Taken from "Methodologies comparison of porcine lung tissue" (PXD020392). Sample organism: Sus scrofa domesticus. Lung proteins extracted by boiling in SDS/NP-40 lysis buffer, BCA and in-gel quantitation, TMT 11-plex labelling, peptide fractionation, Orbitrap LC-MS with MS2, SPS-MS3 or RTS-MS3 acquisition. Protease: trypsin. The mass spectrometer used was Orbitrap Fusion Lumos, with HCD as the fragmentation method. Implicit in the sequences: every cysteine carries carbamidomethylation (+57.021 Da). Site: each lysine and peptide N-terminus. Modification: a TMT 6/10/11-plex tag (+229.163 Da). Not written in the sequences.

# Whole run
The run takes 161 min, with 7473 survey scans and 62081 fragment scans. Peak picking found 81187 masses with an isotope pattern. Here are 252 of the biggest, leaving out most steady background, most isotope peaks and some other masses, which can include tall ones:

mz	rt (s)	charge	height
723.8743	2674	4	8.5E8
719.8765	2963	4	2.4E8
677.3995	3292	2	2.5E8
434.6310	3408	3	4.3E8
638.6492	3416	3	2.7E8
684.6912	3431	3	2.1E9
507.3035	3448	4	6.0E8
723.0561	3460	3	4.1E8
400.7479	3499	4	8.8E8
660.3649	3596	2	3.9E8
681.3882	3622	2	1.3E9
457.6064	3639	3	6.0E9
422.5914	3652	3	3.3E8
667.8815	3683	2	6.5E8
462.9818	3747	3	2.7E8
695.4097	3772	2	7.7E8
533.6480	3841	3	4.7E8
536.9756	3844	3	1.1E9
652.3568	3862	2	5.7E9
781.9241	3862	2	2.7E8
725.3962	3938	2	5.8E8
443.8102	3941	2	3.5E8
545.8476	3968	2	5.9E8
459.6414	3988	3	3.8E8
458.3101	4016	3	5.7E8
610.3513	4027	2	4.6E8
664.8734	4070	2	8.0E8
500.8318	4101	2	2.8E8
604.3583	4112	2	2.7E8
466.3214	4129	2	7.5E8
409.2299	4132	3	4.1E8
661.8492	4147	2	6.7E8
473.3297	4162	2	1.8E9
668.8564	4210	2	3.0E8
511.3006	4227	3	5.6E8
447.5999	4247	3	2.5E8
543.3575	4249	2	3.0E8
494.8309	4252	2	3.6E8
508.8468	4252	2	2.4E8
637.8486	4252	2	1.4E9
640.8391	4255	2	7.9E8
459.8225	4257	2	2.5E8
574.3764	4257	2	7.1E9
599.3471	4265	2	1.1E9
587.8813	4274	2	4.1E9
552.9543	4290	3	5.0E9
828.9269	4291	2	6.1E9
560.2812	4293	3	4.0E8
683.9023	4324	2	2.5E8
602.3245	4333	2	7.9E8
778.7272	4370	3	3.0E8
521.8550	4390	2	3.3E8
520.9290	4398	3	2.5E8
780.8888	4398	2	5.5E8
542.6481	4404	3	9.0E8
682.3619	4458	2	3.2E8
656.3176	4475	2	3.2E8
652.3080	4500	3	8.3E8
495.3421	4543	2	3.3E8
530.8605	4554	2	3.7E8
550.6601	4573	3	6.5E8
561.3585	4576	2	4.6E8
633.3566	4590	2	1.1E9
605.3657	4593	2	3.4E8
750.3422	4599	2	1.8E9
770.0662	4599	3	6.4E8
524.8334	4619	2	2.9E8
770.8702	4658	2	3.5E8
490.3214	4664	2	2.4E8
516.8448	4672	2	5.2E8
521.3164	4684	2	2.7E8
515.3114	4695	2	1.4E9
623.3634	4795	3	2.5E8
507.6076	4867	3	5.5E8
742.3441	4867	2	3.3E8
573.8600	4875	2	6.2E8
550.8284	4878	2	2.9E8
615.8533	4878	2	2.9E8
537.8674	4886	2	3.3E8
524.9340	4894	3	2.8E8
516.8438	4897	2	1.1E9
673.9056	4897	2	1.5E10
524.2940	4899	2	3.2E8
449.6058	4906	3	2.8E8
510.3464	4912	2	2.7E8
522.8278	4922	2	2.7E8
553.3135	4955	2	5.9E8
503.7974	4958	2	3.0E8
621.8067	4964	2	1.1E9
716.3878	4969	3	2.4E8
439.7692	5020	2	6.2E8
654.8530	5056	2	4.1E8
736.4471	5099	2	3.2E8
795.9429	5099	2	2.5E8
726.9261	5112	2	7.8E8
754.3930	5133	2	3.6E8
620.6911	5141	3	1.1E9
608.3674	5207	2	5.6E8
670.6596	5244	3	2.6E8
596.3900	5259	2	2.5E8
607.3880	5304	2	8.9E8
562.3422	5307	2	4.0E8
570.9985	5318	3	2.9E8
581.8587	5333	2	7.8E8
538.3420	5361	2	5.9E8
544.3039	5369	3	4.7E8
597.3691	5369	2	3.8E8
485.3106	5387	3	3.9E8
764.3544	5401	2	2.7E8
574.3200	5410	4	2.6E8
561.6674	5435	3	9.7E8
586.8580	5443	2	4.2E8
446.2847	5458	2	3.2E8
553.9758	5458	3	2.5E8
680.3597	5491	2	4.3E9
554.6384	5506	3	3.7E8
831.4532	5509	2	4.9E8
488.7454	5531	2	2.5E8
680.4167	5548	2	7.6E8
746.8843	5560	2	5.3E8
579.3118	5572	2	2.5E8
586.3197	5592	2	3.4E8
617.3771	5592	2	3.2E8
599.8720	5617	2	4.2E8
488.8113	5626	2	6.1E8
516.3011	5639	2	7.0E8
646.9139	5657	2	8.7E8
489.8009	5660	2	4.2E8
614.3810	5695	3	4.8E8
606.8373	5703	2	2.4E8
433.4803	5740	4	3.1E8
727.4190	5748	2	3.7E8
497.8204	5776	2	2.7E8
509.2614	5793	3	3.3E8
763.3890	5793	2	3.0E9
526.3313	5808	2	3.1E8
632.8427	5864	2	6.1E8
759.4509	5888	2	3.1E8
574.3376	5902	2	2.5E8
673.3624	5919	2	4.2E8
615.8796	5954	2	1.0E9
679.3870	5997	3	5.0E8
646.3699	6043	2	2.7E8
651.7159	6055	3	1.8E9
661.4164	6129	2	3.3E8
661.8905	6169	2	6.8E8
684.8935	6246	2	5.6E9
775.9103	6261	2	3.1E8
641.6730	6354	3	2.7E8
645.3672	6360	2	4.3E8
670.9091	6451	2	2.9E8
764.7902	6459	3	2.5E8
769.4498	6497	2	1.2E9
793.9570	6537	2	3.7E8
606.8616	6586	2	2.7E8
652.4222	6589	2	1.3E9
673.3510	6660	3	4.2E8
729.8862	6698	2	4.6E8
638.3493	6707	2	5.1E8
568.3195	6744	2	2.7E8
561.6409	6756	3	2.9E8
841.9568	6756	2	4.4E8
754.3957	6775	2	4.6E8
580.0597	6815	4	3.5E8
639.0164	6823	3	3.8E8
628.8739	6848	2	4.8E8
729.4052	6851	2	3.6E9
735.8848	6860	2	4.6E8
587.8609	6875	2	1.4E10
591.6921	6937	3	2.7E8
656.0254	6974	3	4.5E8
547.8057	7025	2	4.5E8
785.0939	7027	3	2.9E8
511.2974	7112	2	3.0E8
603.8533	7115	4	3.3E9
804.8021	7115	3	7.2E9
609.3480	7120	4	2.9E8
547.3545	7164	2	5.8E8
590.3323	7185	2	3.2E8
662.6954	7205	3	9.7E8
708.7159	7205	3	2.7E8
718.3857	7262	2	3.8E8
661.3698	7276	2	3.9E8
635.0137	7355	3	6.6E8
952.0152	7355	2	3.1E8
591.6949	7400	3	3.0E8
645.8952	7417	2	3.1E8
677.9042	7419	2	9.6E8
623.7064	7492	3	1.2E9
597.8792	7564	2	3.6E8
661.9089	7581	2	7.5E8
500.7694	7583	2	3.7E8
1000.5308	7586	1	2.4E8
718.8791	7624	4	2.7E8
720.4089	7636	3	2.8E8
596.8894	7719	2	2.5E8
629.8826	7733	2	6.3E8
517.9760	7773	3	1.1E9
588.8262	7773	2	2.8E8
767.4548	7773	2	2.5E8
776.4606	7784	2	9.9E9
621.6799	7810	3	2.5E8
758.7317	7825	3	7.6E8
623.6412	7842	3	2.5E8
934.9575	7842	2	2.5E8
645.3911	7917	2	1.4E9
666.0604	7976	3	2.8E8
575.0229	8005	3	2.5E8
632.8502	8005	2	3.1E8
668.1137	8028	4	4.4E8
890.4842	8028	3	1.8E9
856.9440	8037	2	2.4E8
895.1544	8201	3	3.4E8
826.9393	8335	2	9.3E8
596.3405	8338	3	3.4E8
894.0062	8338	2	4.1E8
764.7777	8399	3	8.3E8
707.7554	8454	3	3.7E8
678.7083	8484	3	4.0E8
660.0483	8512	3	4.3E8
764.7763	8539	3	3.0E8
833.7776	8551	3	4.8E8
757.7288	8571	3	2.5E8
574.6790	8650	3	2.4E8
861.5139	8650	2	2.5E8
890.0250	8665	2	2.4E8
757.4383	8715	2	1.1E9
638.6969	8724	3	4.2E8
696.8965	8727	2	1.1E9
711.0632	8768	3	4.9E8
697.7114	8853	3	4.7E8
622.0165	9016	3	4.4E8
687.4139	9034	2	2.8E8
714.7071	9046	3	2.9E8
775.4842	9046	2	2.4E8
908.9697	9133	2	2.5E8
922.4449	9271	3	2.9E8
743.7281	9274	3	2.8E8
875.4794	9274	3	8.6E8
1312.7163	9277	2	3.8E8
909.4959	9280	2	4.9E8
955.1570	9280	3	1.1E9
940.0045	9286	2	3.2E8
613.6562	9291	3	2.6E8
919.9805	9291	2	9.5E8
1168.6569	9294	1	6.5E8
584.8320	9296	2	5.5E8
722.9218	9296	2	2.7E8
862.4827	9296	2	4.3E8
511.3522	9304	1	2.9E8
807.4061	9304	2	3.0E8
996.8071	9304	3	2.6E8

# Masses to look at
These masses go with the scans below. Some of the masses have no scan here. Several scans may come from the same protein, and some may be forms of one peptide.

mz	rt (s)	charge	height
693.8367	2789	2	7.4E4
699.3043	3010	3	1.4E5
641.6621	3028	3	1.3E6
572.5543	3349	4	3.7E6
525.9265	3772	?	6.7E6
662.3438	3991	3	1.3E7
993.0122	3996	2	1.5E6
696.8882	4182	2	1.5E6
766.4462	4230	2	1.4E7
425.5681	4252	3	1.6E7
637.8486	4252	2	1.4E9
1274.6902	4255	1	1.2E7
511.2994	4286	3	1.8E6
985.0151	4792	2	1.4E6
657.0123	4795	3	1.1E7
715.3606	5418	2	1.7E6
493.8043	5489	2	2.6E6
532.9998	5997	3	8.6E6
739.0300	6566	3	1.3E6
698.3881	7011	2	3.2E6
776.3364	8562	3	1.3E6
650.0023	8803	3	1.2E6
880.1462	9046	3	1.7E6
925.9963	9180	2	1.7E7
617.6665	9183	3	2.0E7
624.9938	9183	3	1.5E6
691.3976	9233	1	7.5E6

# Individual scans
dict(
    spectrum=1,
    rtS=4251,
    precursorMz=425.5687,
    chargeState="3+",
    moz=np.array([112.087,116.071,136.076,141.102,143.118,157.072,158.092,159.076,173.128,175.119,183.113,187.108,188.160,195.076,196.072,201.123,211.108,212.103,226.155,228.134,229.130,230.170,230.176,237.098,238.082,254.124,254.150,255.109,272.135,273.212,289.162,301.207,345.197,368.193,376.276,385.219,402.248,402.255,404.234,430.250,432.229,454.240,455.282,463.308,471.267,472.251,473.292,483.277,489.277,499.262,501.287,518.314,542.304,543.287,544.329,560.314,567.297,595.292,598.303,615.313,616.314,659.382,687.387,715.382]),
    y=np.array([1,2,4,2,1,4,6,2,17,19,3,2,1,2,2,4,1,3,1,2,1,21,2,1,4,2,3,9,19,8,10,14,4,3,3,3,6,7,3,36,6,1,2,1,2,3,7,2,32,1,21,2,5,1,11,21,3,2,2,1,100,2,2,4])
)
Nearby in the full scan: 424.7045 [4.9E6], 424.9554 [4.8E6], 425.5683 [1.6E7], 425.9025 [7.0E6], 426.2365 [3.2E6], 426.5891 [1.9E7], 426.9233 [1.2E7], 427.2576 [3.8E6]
Ion assignments: 175.12 y1+ +R, 289.16 y2+ +N, 402.25 y3+ +L, 489.28 y4+ +S, 560.31 y5+ +A, 659.38 y6+ +V, 301.21 b1+ +A, 430.25 b2+ +E, 501.29 b3+ +A, 616.31 b4+ +D, 715.38 b5+ +V, 158.09 y1-NH3+, 272.14 y2-NH3+, 385.22 y3-NH3+, 471.27 y4-H2O+, 472.25 y4-NH3+, 542.30 y5-H2O+, 543.29 y5-NH3+, 483.28 b3-H2O+, 598.30 b4-H2O+, 273.21 a1+, 402.26 a2+, 473.29 a3+, 687.39 a5+, 159.08 AS internal, 173.13 SL-CO internal, 183.11 SL-H2O internal, 201.12 SL internal, 228.13 LN internal, 112.09 imm(R-NH3), 230.17 tag ion
Suggested sequence: AEADVASLNR (prob. 99%)
Protein: Tropomyosin alpha-1 chain (TPM1, P42639)

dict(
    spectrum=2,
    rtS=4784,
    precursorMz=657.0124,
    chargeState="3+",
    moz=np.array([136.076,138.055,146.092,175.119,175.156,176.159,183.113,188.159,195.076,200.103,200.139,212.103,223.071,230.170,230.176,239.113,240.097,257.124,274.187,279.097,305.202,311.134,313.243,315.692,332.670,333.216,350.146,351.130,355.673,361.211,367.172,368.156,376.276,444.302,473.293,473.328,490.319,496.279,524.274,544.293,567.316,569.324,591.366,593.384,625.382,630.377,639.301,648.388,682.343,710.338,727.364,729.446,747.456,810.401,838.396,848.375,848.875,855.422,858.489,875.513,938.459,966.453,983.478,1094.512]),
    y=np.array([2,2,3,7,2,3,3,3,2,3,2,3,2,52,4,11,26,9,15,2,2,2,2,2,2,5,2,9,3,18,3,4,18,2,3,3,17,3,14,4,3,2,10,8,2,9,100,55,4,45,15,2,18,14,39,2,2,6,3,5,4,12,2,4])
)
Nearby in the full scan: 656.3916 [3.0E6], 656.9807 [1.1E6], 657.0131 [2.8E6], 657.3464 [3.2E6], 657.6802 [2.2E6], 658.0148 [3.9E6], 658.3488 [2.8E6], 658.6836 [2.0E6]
Ion assignments: 376.28 y1+ +K, 490.32 y2+ +N, 591.37 y3+ +T, 648.39 y4+ +G, 747.46 y5+ +V, 875.51 y6+ +Q, 361.21 b1+ +M, 524.27 b2+ +Y, 639.30 b3+ +D, 710.34 b4+ +A, 838.40 b5+ +Q, 966.45 b6+ +Q, 1094.51 b7+ +Q, 473.29 y2-NH3+, 630.38 y4-H2O+, 315.69 y4-H2O++, 729.45 y5-H2O+, 858.49 y6-NH3+, 333.22 a1+, 496.28 a2+, 682.34 a4+, 810.40 a5+, 938.46 a6+, 200.10 AQ internal, 257.12 QQ internal, 279.10 YD internal, 136.08 imm(Y), 230.17 tag ion
Suggested sequence: MYDAQQQQVGTNK (prob. 99%)
Protein: Prolow-density lipoprotein receptor-related protein 1 (A0A8D1AQB3)

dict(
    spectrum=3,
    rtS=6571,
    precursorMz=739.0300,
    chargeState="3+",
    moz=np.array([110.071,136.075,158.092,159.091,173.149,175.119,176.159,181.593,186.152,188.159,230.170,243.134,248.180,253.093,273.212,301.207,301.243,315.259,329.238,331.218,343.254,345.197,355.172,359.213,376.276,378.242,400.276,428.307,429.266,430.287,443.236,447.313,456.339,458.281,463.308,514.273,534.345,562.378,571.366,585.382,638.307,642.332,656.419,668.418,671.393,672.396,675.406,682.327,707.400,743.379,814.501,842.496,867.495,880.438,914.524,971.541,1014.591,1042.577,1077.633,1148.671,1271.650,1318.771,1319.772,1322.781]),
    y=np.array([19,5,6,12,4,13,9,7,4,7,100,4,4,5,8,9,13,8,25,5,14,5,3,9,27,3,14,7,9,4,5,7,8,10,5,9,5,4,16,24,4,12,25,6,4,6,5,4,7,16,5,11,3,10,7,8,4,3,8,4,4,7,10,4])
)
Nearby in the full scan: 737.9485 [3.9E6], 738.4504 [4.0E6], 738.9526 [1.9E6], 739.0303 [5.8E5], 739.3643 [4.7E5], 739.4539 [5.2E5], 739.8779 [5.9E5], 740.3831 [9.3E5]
Ion assignments: 175.12 y1+ +R, 343.25 b1+ +I, 456.34 b2+ +L, 585.38 b3+ +E, 656.42 b4+ +A, 842.50 b5+ +W, 971.54 b6+ +E, 1042.58 b7+ +A, 1271.65 b9+ +ND, 158.09 y1-NH3+, 443.24 y5-CH4SO+, 514.27 y6-CH4SO+, 642.33 y7-CH4SO+, 743.38 y8-CH4SO+, 880.44 y9-CH4SO+, 315.26 a1+, 814.50 a5+, 110.07 imm(H), 159.09 imm(W), 230.17 tag ion
Suggested sequence: ILEAWEANDHTQAAGGM[+15.9949]R (prob. 99%)
Protein: Protein phosphatase 6 regulatory subunit 2 (PPP6R2, A0A8D0WE89)

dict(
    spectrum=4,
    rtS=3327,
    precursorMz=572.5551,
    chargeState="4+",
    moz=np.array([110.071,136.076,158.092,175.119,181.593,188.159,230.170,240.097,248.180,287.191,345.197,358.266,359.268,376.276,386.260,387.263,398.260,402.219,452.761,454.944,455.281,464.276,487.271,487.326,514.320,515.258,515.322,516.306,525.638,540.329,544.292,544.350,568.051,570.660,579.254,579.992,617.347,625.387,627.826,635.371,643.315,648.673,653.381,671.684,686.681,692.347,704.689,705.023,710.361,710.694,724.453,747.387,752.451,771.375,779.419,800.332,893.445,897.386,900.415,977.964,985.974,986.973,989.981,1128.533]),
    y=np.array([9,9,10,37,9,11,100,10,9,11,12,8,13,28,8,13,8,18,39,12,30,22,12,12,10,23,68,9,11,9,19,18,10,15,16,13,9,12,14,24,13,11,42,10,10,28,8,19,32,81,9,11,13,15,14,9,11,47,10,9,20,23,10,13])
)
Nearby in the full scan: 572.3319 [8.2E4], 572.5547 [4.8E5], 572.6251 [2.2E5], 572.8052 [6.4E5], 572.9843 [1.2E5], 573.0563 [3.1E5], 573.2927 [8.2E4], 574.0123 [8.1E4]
Ion assignments: 175.12 y1+ +R, 800.33 y6+, 897.39 y7+ +P, 627.83 y8++ +K, 692.35 y9++ +E, 345.20 b1+ +D, 452.76 b4++ +KSD, 464.28 b6+++ +EK, 525.64 b8+++ +PS, 579.99 b9+++ +Y, 158.09 y1-NH3+, 568.05 precursor-H2O++++, 136.08 imm(Y), 230.17 tag ion
Suggested sequence: DKSDEKPSYCNTR (prob. 99%)
Protein: Prolow-density lipoprotein receptor-related protein 1 (A0A8D1AQB3)

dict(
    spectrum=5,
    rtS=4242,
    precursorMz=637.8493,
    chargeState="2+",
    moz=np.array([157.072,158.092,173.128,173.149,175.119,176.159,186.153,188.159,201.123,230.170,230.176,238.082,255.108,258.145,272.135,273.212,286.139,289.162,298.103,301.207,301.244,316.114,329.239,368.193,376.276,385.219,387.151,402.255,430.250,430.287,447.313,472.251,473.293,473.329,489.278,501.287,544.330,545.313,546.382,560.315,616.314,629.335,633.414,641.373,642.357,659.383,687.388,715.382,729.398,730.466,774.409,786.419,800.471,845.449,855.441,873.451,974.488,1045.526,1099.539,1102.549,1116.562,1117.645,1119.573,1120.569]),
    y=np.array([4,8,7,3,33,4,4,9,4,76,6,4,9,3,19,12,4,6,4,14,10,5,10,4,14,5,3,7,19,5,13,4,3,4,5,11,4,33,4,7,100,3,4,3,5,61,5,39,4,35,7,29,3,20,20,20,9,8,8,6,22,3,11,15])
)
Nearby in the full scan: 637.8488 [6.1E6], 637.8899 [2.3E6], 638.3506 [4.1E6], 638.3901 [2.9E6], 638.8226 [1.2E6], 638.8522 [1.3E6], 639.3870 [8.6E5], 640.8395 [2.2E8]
Same neutral mass as scan 1, in a different charge state and at about the same time. The peaks in common include scan 1's b3+, b4+, b5+, y1+, y2+, y4+, y5+ and y6+.
Ion assignments: 175.12 y1+ +R, 289.16 y2+ +N, 489.28 y4+ +SL, 560.32 y5+ +A, 659.38 y6+ +V, 774.41 y7+ +D, 845.45 y8+ +A, 974.49 y9+ +E, 301.21 b1+ +A, 430.25 b2+ +E, 501.29 b3+ +A, 616.31 b4+ +D, 715.38 b5+ +V, 786.42 b6+ +A, 873.45 b7+ +S, 158.09 y1-NH3+, 272.14 y2-NH3+, 385.22 y3-NH3+, 472.25 y4-NH3+, 641.37 y6-H2O+, 642.36 y6-NH3+, 855.44 b7-H2O+, 273.21 a1+, 402.26 a2+, 473.29 a3+, 687.39 a5+, 629.34 precursor-NH3++, 173.13 SL-CO internal, 201.12 SL internal, 258.15 VAS internal, 286.14 ADV internal, 298.10 EAD-H2O internal, 316.11 EAD internal, 230.17 tag ion
Suggested sequence: AEADVASLNR (prob. 99%)
Protein: Tropomyosin alpha-1 chain (TPM1, P42639)

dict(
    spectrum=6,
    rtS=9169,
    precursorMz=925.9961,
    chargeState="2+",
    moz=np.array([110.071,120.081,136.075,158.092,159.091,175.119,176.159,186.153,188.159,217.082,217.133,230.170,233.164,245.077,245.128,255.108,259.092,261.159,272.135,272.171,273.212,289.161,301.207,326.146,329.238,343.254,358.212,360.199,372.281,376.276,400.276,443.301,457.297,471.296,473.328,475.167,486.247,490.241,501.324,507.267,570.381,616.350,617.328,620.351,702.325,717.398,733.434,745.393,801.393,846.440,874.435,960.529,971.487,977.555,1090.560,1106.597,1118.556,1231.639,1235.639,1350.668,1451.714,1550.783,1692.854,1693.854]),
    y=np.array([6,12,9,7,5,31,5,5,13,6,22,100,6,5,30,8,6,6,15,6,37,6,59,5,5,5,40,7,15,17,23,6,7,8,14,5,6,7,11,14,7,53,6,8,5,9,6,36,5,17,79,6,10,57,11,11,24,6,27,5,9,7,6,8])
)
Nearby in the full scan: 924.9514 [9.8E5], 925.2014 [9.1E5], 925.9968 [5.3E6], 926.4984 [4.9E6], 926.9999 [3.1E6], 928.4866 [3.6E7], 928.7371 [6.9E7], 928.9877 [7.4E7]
Ion assignments: 175.12 y1+ +R, 289.16 y2+ +N, 360.20 y3+ +A, 507.27 y4+ +F, 620.35 y5+ +I, 733.43 y6+ +L, 977.56 y8+ +PF, 1106.60 y9+ +E, 1235.64 y10+ +E, 1350.67 y11+ +D, 1451.71 y12+ +T, 1550.78 y13+ +V, 301.21 b1+ +A, 400.28 b2+ +V, 501.32 b3+ +T, 616.35 b4+ +D, 745.39 b5+ +E, 874.44 b6+ +E, 971.49 b7+ +P, 1118.56 b8+ +F, 1231.64 b9+ +L, 158.09 y1-NH3+, 272.14 y2-NH3+, 490.24 y4-NH3+, 960.53 y8-NH3+, 273.21 a1+, 372.28 a2+, 473.33 a3+, 717.40 a5+, 846.44 a6+, 1090.56 a8+, 217.08 TD internal, 217.13 PF-CO internal, 233.16 FL-CO internal, 245.08 DE internal, 245.13 PF internal, 259.09 EE internal, 261.16 FL internal, 358.21 PFL internal, 471.30 PFLI internal, 475.17 TDEE internal, 120.08 imm(F), 230.17 tag ion
Suggested sequence: AVTDEEPFLIFANR (prob. 99%)
Protein: Prolow-density lipoprotein receptor-related protein 1 (A0A8D1AQB3)

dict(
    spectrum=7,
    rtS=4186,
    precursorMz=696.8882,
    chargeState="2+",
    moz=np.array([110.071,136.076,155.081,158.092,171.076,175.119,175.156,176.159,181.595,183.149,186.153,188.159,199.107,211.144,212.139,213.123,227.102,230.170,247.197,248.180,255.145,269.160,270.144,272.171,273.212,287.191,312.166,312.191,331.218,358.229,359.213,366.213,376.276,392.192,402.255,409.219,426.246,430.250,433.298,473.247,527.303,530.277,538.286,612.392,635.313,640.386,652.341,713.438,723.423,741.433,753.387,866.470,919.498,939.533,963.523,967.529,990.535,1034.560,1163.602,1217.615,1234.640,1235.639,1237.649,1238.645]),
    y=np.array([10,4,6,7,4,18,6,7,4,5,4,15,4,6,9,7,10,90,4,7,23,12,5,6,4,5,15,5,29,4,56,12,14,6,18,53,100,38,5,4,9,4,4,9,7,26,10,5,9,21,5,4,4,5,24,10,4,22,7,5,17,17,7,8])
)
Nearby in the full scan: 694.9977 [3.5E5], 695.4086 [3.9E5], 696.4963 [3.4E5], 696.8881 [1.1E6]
Ion assignments: 175.12 y1+ +R, 272.17 y2+ +P, 426.25 y4+ +PG, 652.34 y6+ +PE, 753.39 y7+ +T, 866.47 y8+ +L, 963.52 y9+ +P, 1034.56 y10+ +A, 359.21 b1+ +E, 430.25 b2+ +A, 527.30 b3+ +P, 640.39 b4+ +L, 741.43 b5+ +T, 967.53 b7+ +PE, 158.09 y1-NH3+, 255.15 y2-NH3+, 312.17 y3-NH3+, 409.22 y4-NH3+, 635.31 y6-NH3+, 723.42 b5-H2O+, 331.22 a1+, 402.26 a2+, 612.39 a4+, 713.44 a5+, 939.53 a7+, 155.08 PG internal, 183.15 PL-CO internal, 199.11 TP internal, 211.14 PL internal, 227.10 PE internal, 312.19 PLT internal, 538.29 PLTPE internal, 230.17 tag ion
Suggested sequence: EAPLTPEPGPR (prob. 99%)
Protein: Protein phosphatase 6 regulatory subunit 2 (PPP6R2, A0A8D0WE89)

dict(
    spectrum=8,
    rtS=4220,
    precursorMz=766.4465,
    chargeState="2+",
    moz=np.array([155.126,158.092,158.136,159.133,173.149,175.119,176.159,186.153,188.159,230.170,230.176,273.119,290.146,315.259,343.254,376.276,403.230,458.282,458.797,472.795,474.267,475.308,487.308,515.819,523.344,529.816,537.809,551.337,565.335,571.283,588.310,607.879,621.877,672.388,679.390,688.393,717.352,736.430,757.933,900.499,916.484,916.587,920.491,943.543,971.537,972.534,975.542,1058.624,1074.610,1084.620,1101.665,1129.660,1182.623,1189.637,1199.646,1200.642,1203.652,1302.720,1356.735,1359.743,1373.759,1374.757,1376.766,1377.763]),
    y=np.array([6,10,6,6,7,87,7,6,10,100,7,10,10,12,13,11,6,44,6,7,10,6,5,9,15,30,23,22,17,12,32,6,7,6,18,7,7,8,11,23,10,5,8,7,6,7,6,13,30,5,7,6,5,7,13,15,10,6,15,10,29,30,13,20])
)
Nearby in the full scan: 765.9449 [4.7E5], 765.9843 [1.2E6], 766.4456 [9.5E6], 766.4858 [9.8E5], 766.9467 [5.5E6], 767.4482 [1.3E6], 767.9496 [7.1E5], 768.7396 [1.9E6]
Ion assignments: 175.12 y1+ +R, 290.15 y2+ +D, 403.23 y3+ +L, 474.27 y4+ +A, 588.31 y5+ +N, 717.35 y6+ +E, 1074.61 y7+ +K, 537.81 y7++, 1189.64 y8+ +D, 343.25 b1+ +L, 458.28 b2+ +D, 472.80 b4++ +KE, 1058.62 b5+ +N, 529.82 b5++, 1129.66 b6+ +A, 565.34 b6++, 621.88 b7++ +L, 679.39 b8++ +D, 158.09 y1-NH3+, 273.12 y2-NH3+, 571.28 y5-NH3+, 315.26 a1+, 1101.67 a6+, 757.93 precursor-NH3++, 487.31 KE internal, 672.39 KENA internal, 230.17 tag ion
Suggested sequence: LDKENALDR (prob. 50%); LDKENAIDR (prob. 50%)
The sequence fits with Ile and with Leu.
Protein: Tropomyosin alpha-1 chain (TPM1, P42639) (or a close relative)

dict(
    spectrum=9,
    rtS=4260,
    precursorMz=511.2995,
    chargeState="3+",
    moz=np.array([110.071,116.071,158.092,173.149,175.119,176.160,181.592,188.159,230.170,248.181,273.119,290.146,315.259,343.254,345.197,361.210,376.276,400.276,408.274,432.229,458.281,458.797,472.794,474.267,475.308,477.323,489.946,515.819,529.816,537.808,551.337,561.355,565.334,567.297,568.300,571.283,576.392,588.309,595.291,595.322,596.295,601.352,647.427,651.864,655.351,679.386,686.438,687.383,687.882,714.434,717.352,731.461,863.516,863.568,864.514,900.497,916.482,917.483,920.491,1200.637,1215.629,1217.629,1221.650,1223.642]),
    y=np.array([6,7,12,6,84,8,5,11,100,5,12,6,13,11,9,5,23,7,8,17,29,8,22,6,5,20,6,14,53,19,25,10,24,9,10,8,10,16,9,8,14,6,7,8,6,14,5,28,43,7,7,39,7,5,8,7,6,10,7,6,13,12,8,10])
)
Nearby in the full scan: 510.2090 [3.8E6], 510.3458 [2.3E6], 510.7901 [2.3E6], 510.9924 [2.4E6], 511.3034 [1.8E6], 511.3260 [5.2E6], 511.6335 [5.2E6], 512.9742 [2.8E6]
Ion assignments: 175.12 y1+ +R, 290.15 y2+ +D, 474.27 y4+ +AL, 588.31 y5+ +N, 717.35 y6+ +E, 537.81 y7++ +K, 595.32 y8++ +D, 343.25 b1+ +L, 458.28 b2+ +D, 408.27 b3++ +K, 472.79 b4++ +E, 529.82 b5++ +N, 565.33 b6++ +A, 679.39 b8++ +LD, 158.09 y1-NH3+, 273.12 y2-NH3+, 571.28 y5-NH3+, 315.26 a1+, 601.35 KEN internal, 230.17 tag ion
Suggested sequence: LDKENALDR (prob. 50%); LDKENAIDR (prob. 50%)
The sequence fits with Ile and with Leu.
Protein: Tropomyosin alpha-1 chain (TPM1, P42639) (or a close relative)

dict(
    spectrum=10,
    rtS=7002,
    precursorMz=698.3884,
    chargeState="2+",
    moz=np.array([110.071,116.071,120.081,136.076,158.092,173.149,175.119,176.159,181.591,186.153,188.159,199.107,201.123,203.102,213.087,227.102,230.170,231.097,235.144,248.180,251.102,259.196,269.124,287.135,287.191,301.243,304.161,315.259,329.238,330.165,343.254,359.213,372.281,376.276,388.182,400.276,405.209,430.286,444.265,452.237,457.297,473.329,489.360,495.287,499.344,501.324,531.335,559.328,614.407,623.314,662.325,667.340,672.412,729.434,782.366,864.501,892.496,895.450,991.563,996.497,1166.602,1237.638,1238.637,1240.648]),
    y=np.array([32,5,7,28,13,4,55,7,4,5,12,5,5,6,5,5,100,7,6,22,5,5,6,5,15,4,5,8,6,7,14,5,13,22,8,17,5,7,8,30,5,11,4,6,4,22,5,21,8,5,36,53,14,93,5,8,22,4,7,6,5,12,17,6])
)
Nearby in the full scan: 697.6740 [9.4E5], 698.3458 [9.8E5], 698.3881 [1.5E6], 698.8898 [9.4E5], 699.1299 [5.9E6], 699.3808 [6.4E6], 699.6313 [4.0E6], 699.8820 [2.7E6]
Ion assignments: 175.12 y1+ +R, 304.16 y2+ +E, 405.21 y3+ +T, 667.34 y5+ +YV, 782.37 y6+ +D, 895.45 y7+ +L, 996.50 y8+ +T, 287.19 b1+ +G, 400.28 b2+ +L, 501.32 b3+ +T, 614.41 b4+ +L, 729.43 b5+ +D, 892.50 b6+ +Y, 991.56 b7+ +V, 158.09 y1-NH3+, 287.14 y2-NH3+, 388.18 y3-NH3+, 259.20 a1+, 372.28 a2+, 473.33 a3+, 864.50 a6+, 201.12 VT internal, 203.10 TE-CO internal, 213.09 TE-H2O internal, 231.10 TE internal, 330.17 TLD internal, 136.08 imm(Y), 230.17 tag ion
Suggested sequence: GLTLDYVTER (prob. 99%)
Protein: Prolow-density lipoprotein receptor-related protein 1 (A0A8D1AQB3)

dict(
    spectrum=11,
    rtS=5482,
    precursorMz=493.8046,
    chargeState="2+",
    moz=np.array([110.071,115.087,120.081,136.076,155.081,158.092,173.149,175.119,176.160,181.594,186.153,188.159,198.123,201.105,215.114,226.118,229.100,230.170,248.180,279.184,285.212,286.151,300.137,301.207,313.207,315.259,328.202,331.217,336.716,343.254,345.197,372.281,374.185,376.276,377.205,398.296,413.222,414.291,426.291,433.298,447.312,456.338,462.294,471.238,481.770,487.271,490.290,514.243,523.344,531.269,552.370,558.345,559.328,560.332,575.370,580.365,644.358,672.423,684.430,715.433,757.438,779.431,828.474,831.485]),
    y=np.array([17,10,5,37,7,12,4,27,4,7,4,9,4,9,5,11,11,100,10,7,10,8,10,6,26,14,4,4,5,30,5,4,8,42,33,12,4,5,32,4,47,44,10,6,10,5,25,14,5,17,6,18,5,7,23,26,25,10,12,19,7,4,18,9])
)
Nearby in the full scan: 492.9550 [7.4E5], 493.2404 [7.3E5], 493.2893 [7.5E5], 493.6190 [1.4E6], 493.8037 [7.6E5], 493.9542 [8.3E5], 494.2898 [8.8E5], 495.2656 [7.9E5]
Ion assignments: 175.12 y1+ +R, 531.27 y5+, 644.36 y6+ +L, 343.25 b1+ +I, 456.34 b2+ +L, 684.43 b4+ +PM, 158.09 y1-NH3+, 215.11 y2-NH3+, 286.15 y3-NH3+, 514.24 y5-NH3+, 315.26 a1+, 300.14 PMA internal, 413.22 LPMA internal, 230.17 tag ion
Suggested sequence: ILPMAGR (prob. 95%)
Protein: RNA polymerase-associated protein LEO1 (LEO1, A0A8D0Y537)

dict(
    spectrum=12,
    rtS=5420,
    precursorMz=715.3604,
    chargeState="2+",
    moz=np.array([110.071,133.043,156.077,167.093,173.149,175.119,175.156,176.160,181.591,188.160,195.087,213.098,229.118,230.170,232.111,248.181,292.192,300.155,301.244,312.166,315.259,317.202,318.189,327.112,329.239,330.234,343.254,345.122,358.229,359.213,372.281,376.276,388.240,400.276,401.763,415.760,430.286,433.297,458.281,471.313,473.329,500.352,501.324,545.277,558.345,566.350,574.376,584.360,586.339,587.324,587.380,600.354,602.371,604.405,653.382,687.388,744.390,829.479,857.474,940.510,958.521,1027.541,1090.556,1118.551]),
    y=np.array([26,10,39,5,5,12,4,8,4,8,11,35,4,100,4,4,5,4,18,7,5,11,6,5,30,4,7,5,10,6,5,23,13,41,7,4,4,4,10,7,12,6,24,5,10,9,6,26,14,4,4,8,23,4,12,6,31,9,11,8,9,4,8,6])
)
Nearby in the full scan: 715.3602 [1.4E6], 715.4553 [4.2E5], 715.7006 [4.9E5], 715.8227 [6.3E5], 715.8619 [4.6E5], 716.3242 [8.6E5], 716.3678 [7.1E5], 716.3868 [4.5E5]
Ion assignments: 156.08 y1+ +H, 213.10 y2+ +G, 312.17 y3+ +V, 329.24 b1+ +V, 400.28 b2+ +A, 584.36 b4+ +PS, 744.39 b5+ +C, 857.47 b6+ +L, 958.52 b7+ +T, 1118.55 b8+ +C, 195.09 y2-H2O+, 566.35 b4-H2O+, 940.51 b7-H2O+, 301.24 a1+, 372.28 a2+, 829.48 a6+, 1090.56 a8+, 327.11 PSC-H2O internal, 345.12 PSC internal, 110.07 imm(H), 133.04 imm(C(cam)), 230.17 tag ion
Suggested sequence: VAPSCLTCVGH (prob. 99%)
Protein: Prolow-density lipoprotein receptor-related protein 1 (A0A8D1AQB3)

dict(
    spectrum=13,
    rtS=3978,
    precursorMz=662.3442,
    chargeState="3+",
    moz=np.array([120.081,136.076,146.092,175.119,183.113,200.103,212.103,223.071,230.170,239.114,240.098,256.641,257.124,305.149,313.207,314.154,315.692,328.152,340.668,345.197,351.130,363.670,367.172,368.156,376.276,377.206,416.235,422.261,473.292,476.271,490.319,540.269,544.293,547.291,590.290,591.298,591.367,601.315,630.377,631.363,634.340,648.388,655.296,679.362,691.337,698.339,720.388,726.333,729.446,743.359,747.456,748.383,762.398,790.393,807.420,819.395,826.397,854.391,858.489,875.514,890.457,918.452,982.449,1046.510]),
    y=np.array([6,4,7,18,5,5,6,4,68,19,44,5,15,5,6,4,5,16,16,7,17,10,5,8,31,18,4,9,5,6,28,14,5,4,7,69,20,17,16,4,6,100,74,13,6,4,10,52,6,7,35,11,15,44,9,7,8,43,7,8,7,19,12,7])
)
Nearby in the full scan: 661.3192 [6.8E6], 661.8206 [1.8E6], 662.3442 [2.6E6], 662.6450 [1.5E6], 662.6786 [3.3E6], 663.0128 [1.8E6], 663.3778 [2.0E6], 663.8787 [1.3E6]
Against scan 2, the neutral mass is about 16.00 Da heavier. Shared peaks include scan 2's y1+, y2+, y3+, y4+, y5+ and y6+. Shifted by that mass: that scan's b1+ to 377.21, b2+ to 540.27, b3+ to 655.30, b4+ to 726.33, b5+ to 854.39.
Ion assignments: 376.28 y1+ +K, 490.32 y2+ +N, 591.37 y3+ +T, 648.39 y4+ +G, 747.46 y5+ +V, 875.51 y6+ +Q, 377.21 b1+ +M[+15.9949], 540.27 b2+ +Y, 655.30 b3+ +D, 726.33 b4+ +A, 854.39 b5+ +Q, 982.45 b6+ +Q, 473.29 y2-NH3+, 630.38 y4-H2O+, 631.36 y4-NH3+, 315.69 y4-H2O++, 729.45 y5-H2O+, 858.49 y6-NH3+, 476.27 b2-CH4SO+, 591.30 b3-CH4SO+, 790.39 b5-CH4SO+, 918.45 b6-CH4SO+, 1046.51 b7-CH4SO+, 698.34 a4+, 826.40 a5+, 200.10 AQ internal, 257.12 QQ internal, 136.08 imm(Y), 230.17 tag ion
Suggested sequence: M[+15.9949]YDAQQQQVGTNK (prob. 99%)
Protein: Prolow-density lipoprotein receptor-related protein 1 (A0A8D1AQB3)
Probably co-isolated: GEQGFM[+15.9949]GNTGATGSVGDR (3+, m/z 662.64): 175.12 y1+, 416.24 b2+, 544.29 b3+, 590.29 y6+, 601.32 b4+, 691.34 y7+, 748.38 b5+, 819.40 y9+

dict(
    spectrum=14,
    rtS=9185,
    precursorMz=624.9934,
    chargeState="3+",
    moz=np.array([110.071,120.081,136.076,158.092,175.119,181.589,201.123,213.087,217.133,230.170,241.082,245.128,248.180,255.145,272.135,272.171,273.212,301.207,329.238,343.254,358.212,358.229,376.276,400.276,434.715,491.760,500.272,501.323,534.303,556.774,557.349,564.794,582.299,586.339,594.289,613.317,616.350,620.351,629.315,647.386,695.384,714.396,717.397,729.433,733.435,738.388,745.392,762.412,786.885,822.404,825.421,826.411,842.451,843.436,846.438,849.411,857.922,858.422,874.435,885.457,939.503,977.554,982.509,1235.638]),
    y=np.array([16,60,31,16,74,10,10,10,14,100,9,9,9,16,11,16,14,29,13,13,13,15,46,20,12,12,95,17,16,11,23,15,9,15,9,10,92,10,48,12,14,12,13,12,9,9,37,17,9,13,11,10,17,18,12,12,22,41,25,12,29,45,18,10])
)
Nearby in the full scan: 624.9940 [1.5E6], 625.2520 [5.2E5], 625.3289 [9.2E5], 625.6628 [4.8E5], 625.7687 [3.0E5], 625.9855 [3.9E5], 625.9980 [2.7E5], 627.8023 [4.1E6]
Against scan 6, the neutral mass is about 21.98 Da heavier. The peaks in common include scan 6's b2+, b3+, b4+, b5+, y1+, y5+, y6+ and y8+.
Ion assignments: 175.12 y1+ +R, 620.35 y5+, 733.44 y6+ +L, 977.55 y8+ +PF, 564.79 y9++ +E[+21.9819], 629.32 y10++ +E, 786.89 y13++ +VTD, 301.21 b1+ +A, 400.28 b2+ +V, 501.32 b3+ +T, 616.35 b4+ +D, 745.39 b5+ +E, 158.09 y1-NH3+, 272.14 y2-NH3+, 273.21 a1+, 717.40 a5+, 358.21 PFL internal, 120.08 imm(F), 230.17 tag ion
Suggested sequence: AVTDEEPFLIFANR, carrying a sodium ion in place of a proton (+21.982 Da) at an undetermined site (prob. 90%)
Protein: Prolow-density lipoprotein receptor-related protein 1 (A0A8D1AQB3)

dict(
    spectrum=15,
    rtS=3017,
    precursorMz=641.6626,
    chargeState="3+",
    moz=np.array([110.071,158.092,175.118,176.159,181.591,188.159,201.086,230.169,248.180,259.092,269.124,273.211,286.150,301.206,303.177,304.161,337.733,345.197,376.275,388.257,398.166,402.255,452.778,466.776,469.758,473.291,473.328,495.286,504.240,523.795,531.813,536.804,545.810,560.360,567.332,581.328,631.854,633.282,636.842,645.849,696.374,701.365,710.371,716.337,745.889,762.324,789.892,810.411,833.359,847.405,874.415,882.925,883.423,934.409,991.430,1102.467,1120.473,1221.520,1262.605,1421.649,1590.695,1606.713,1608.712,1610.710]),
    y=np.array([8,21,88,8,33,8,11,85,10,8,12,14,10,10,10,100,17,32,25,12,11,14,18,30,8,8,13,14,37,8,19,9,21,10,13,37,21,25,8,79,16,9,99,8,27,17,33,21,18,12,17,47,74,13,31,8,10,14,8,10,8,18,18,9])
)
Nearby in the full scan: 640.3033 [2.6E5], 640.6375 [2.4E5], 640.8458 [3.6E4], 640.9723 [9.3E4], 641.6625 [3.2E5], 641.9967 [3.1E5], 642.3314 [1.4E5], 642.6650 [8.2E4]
Ion assignments: 175.12 y1+ +R, 304.16 y2+ +E, 504.24 y4+ +AE, 633.28 y5+ +E, 762.32 y6+ +E, 833.36 y7+ +A, 934.41 y8+ +T, 991.43 y9+ +G, 1120.47 y10+ +E, 1221.52 y11+ +T, 789.89 y12++ +K, 345.20 b1+ +D, 402.26 b3++ +KT, 466.78 b4++ +E, 495.29 b5++ +G, 545.81 b6++ +T, 581.33 b7++ +A, 645.85 b8++ +E, 710.37 b9++ +E, 745.89 b10++ +A, 810.41 b11++ +E, 158.09 y1-NH3+, 286.15 y2-H2O+, 1102.47 y10-H2O+, 536.80 b6-H2O++, 636.84 b8-H2O++, 701.37 b9-H2O++, 201.09 AE internal, 259.09 EE internal, 230.17 tag ion
Suggested sequence: DKTEGTAEEAEER (prob. 99%)
Protein: Nuclear receptor corepressor 1 (NCOR1, A0A8D1C4A2)

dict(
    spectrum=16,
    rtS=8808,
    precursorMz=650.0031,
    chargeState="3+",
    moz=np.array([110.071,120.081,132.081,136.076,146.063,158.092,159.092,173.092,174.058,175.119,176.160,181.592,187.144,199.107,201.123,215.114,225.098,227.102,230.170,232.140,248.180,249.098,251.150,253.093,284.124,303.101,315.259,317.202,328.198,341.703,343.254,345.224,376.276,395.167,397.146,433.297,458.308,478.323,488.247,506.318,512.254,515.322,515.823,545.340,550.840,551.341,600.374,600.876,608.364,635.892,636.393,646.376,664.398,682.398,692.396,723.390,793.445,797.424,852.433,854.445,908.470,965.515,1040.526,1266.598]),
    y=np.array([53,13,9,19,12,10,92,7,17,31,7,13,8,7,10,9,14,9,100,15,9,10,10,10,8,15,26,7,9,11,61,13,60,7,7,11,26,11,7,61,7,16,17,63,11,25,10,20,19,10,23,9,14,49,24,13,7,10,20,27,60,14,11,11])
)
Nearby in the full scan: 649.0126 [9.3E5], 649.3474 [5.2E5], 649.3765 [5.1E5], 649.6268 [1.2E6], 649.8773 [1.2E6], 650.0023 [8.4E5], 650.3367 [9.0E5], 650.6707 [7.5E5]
Ion assignments: 175.12 y1+ +R, 232.14 y2+ +G, 345.22 y3+ +I, 458.31 y4+ +L, 545.34 y5+ +S, 682.40 y6+ +H, 341.70 y6++, 797.42 y7+ +D, 854.45 y8+ +G, 1040.53 y9+ +W, 343.25 b1+ +L, 506.32 b2+ +Y, 692.40 b3+ +W, 793.45 b4+ +T, 908.47 b5+ +D, 1266.60 b8+ +WGD, 158.09 y1-NH3+, 215.11 y2-NH3+, 328.20 y3-NH3+, 512.25 y9-NH3++, 315.26 a1+, 478.32 a2+, 664.40 a3+, 201.12 SL internal, 225.10 HS internal, 253.09 DH internal, 397.15 GDHS internal, 110.07 imm(H), 136.08 imm(Y), 159.09 imm(W), 230.17 tag ion
Suggested sequence: LYWTDWGDHSLIGR (prob. 99%)
Protein: Prolow-density lipoprotein receptor-related protein 1 (A0A8D1AQB3)

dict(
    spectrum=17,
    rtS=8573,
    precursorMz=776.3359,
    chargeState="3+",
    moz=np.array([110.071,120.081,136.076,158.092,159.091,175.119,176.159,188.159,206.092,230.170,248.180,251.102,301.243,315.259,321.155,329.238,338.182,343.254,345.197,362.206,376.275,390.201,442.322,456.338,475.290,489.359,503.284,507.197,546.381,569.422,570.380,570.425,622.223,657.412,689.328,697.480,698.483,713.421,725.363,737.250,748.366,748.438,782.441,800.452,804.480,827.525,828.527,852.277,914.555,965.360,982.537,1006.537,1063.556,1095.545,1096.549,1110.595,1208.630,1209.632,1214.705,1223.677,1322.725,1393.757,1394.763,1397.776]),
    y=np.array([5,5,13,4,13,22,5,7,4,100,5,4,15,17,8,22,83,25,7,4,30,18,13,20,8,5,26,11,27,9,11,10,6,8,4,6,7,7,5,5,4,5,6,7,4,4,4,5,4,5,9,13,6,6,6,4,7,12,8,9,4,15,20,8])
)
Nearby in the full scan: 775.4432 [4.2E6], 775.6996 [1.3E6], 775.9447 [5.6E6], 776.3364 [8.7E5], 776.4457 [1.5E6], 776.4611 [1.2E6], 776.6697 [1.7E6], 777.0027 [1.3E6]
Ion assignments: 175.12 y1+ +R, 507.20 y4+ +CGD, 622.22 y5+ +D, 737.25 y6+ +D, 852.28 y7+ +D, 965.36 y8+ +L, 390.20 b1+ +C, 503.28 b2+ +I, 713.42 b4+ +PI, 800.45 b5+ +S, 158.09 y1-NH3+, 782.44 b5-H2O+, 362.21 a1+, 475.29 a2+, 159.09 imm(W), 230.17 tag ion
Suggested sequence: CIPISWTCDLDDDCGDR (prob. 99%)
Protein: Prolow-density lipoprotein receptor-related protein 1 (A0A8D1AQB3)
Probably co-isolated: VLQSFSDGLK (2+, m/z 776.46): 376.28 y1+, 442.32 b2+, 489.36 y2+, 546.38 y3+, 570.38 b3+, 657.41 b4+, 748.44 y5+, 804.48 b5+, 982.54 y7+, 1006.54 b7+, 1063.56 b8+, 1110.60 y8+, 1223.68 y9+

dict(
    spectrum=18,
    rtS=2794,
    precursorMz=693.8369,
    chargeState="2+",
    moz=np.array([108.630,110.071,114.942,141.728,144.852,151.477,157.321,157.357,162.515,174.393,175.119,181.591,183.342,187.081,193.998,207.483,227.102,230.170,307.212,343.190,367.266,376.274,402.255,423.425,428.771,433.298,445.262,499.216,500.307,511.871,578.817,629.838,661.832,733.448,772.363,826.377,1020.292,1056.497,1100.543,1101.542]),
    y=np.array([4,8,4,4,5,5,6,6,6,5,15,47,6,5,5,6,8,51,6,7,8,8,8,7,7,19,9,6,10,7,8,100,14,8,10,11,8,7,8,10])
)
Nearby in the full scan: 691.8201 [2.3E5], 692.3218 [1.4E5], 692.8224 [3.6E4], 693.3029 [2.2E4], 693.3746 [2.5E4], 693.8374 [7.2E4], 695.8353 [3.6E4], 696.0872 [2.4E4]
Ion assignments: no ion series assigned
Suggested sequence: unassigned

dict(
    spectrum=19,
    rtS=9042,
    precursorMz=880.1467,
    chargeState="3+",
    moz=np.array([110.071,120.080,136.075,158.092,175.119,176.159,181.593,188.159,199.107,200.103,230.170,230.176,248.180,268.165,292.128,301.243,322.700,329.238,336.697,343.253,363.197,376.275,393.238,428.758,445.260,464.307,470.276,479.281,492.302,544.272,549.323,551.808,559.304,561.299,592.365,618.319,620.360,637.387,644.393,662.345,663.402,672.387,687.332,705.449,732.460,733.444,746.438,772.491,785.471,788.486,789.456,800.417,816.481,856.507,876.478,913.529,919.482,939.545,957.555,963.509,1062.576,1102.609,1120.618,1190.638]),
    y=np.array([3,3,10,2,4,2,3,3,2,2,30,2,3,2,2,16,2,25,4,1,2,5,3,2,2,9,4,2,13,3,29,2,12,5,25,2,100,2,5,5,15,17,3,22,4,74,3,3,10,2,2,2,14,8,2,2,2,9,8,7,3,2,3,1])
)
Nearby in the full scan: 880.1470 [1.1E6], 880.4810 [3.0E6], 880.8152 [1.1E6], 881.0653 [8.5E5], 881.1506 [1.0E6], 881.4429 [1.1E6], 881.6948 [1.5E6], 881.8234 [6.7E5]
Ion assignments: 175.12 y1+ +R, 363.20 y3+ +ST, 561.30 y5+ +PT, 662.35 y6+ +T, 876.48 y8+ +TI, 963.51 y9+ +S, 1062.58 y10+ +V, 1190.64 y11+ +Q, 445.26 b2+ +SQ, 559.30 b3+ +N, 672.39 b4+ +I, 785.47 b5+ +L, 856.51 b6+ +A, 957.56 b7+ +T, 1120.62 b8+ +Y, 158.09 y1-NH3+, 544.27 y5-NH3+, 939.55 b7-H2O+, 1102.61 b8-H2O+, 644.39 a4+, 136.08 imm(Y), 230.17 tag ion
Suggested sequence: SQNILATYLSGAQVSTITPTSTR (prob. 99%)
Protein: Prolow-density lipoprotein receptor-related protein 1 (A0A8D1AQB3)

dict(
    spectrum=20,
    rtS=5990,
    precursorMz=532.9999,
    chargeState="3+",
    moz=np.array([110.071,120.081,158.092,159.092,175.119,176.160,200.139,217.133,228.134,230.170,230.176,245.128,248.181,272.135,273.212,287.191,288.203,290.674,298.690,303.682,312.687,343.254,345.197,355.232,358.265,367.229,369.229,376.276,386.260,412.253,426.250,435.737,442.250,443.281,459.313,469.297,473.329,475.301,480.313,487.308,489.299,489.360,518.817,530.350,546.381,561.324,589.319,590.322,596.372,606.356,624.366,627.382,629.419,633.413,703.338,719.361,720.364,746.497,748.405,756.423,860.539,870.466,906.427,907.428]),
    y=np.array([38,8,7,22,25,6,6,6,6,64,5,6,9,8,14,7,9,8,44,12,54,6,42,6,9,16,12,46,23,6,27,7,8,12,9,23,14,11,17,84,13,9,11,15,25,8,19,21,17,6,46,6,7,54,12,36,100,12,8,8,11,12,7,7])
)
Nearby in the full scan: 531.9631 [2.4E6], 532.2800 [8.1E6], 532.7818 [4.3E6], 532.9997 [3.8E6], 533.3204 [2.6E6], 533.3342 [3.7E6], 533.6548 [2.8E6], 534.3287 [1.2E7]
Ion assignments: 376.28 y1+ +K, 489.36 y2+ +L, 546.38 y3+ +G, 633.41 y4+ +S, 746.50 y5+ +I, 860.54 y6+ +N, 287.19 b1+ +G, 386.26 b2+ +V, 487.31 b3+ +T, 624.37 b4+ +H, 312.69 b4++, 369.23 b5++ +L, 426.25 b6++ +N, 469.30 b3-H2O+, 606.36 b4-H2O+, 303.68 b4-H2O++, 358.27 a2+, 459.31 a3+, 596.37 a4+, 200.14 LN-CO internal, 228.13 LN internal, 110.07 imm(H), 230.17 tag ion
Suggested sequence: GVTHLNISGLK (prob. 99%)
Protein: Prolow-density lipoprotein receptor-related protein 1 (A0A8D1AQB3)

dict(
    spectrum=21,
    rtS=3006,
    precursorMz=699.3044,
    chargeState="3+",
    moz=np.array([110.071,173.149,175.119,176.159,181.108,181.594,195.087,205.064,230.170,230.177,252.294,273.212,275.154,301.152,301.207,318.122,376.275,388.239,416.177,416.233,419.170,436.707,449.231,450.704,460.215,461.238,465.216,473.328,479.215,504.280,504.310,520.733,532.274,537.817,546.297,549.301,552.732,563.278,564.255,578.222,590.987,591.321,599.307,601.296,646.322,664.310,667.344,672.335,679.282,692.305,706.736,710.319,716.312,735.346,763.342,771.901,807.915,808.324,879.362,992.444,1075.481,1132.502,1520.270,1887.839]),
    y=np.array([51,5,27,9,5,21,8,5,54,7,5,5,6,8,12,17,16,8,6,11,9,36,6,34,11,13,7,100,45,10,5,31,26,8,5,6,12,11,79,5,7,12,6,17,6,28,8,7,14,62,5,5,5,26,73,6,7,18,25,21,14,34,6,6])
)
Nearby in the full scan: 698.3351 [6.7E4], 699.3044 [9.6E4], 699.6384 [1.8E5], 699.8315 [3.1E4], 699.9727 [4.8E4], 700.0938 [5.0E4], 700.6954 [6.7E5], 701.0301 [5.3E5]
Ion assignments: 175.12 y1+ +R, 564.26 y5+, 679.28 y6+ +D, 808.32 y7+ +E, 879.36 y8+ +A, 992.44 y9+ +L, 301.21 b1+ +A, 461.24 b2+ +C, 532.27 b3+ +A, 692.31 b4+ +C, 763.34 b5+ +A, 450.70 b6++ +H, 479.22 b7++ +G, 552.73 b8++ +M[+15.9949], 318.12 y2-NH3+, 419.17 y3-NH3+, 1075.48 y10-CH4SO+, 1132.50 y11-CH4SO+, 273.21 a1+, 504.28 a3+, 664.31 a4+, 735.35 a5+, 195.09 HG internal, 205.06 GM[+15.9949] internal, 110.07 imm(H), 230.17 tag ion
Suggested sequence: ACACAHGM[+15.9949]LAEDGATCR (prob. 99%)
Protein: Prolow-density lipoprotein receptor-related protein 1 (A0A8D1AQB3)

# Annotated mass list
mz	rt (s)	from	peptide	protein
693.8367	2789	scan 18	unassigned	-
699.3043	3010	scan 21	ACACAHGM[+15.9949]LAEDGATCR	Prolow-density lipoprotein receptor-related protein 1 (A0A8D1AQB3)
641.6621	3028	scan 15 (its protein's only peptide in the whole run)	DKTEGTAEEAEER	NCOR1 (rests on one peptide)
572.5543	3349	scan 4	DKSDEKPSYCNTR	Prolow-density lipoprotein receptor-related protein 1 (A0A8D1AQB3)
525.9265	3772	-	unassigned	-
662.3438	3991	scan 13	M[+15.9949]YDAQQQQVGTNK	Prolow-density lipoprotein receptor-related protein 1 (A0A8D1AQB3)
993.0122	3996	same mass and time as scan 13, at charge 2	M[+15.9949]YDAQQQQVGTNK	Prolow-density lipoprotein receptor-related protein 1 (A0A8D1AQB3)
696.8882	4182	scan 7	EAPLTPEPGPR	PPP6R2
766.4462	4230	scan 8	LDKENALDR (I or L uncertain)	TPM1 (or a close relative)
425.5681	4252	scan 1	AEADVASLNR	TPM1
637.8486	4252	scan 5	AEADVASLNR	TPM1
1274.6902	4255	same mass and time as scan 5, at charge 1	AEADVASLNR	TPM1
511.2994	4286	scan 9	LDKENALDR (I or L uncertain)	TPM1 (or a close relative)
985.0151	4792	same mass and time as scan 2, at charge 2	MYDAQQQQVGTNK	Prolow-density lipoprotein receptor-related protein 1 (A0A8D1AQB3)
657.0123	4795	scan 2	MYDAQQQQVGTNK	Prolow-density lipoprotein receptor-related protein 1 (A0A8D1AQB3)
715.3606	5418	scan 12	VAPSCLTCVGH	Prolow-density lipoprotein receptor-related protein 1 (A0A8D1AQB3)
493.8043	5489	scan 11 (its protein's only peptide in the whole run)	ILPMAGR	LEO1 (rests on one peptide)
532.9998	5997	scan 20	GVTHLNISGLK	Prolow-density lipoprotein receptor-related protein 1 (A0A8D1AQB3)
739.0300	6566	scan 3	ILEAWEANDHTQAAGGM[+15.9949]R	PPP6R2
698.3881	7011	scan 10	GLTLDYVTER	Prolow-density lipoprotein receptor-related protein 1 (A0A8D1AQB3)
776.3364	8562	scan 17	CIPISWTCDLDDDCGDR	Prolow-density lipoprotein receptor-related protein 1 (A0A8D1AQB3)
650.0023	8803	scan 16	LYWTDWGDHSLIGR	Prolow-density lipoprotein receptor-related protein 1 (A0A8D1AQB3)
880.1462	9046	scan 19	SQNILATYLSGAQVSTITPTSTR	Prolow-density lipoprotein receptor-related protein 1 (A0A8D1AQB3)
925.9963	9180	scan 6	AVTDEEPFLIFANR	Prolow-density lipoprotein receptor-related protein 1 (A0A8D1AQB3)
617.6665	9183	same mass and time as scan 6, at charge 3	AVTDEEPFLIFANR	Prolow-density lipoprotein receptor-related protein 1 (A0A8D1AQB3)
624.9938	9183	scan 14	AVTDEEPFLIFANR and a sodium ion in place of a proton (+21.982 Da), position not fixed by the fragments	Prolow-density lipoprotein receptor-related protein 1 (A0A8D1AQB3)
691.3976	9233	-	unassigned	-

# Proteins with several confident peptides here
- Scans 1, 5, 8 and 9: 2 peptides of Tropomyosin alpha-1 chain (TPM1, P42639). These scans cover residues 13-21 and 81-90 of its 284 residues. 1 of the peptides could also come from a close relative.
- Scans 2, 4, 6, 10, 12, 13, 14, 16, 17, 19, 20 and 21: 10 peptides of Prolow-density lipoprotein receptor-related protein 1 (A0A8D1AQB3). These scans cover residues 255-277, 843-855, 997-1013, 2245-2261, 2618-2630, 3089-3102, 3225-3238, 3259-3268, 4014-4024 and 4436-4446 of its 4610 residues.
- Scans 3 and 7: 2 peptides of Protein phosphatase 6 regulatory subunit 2 (PPP6R2, A0A8D0WE89). These scans cover residues 622-639 and 993-1003 of its 1102 residues.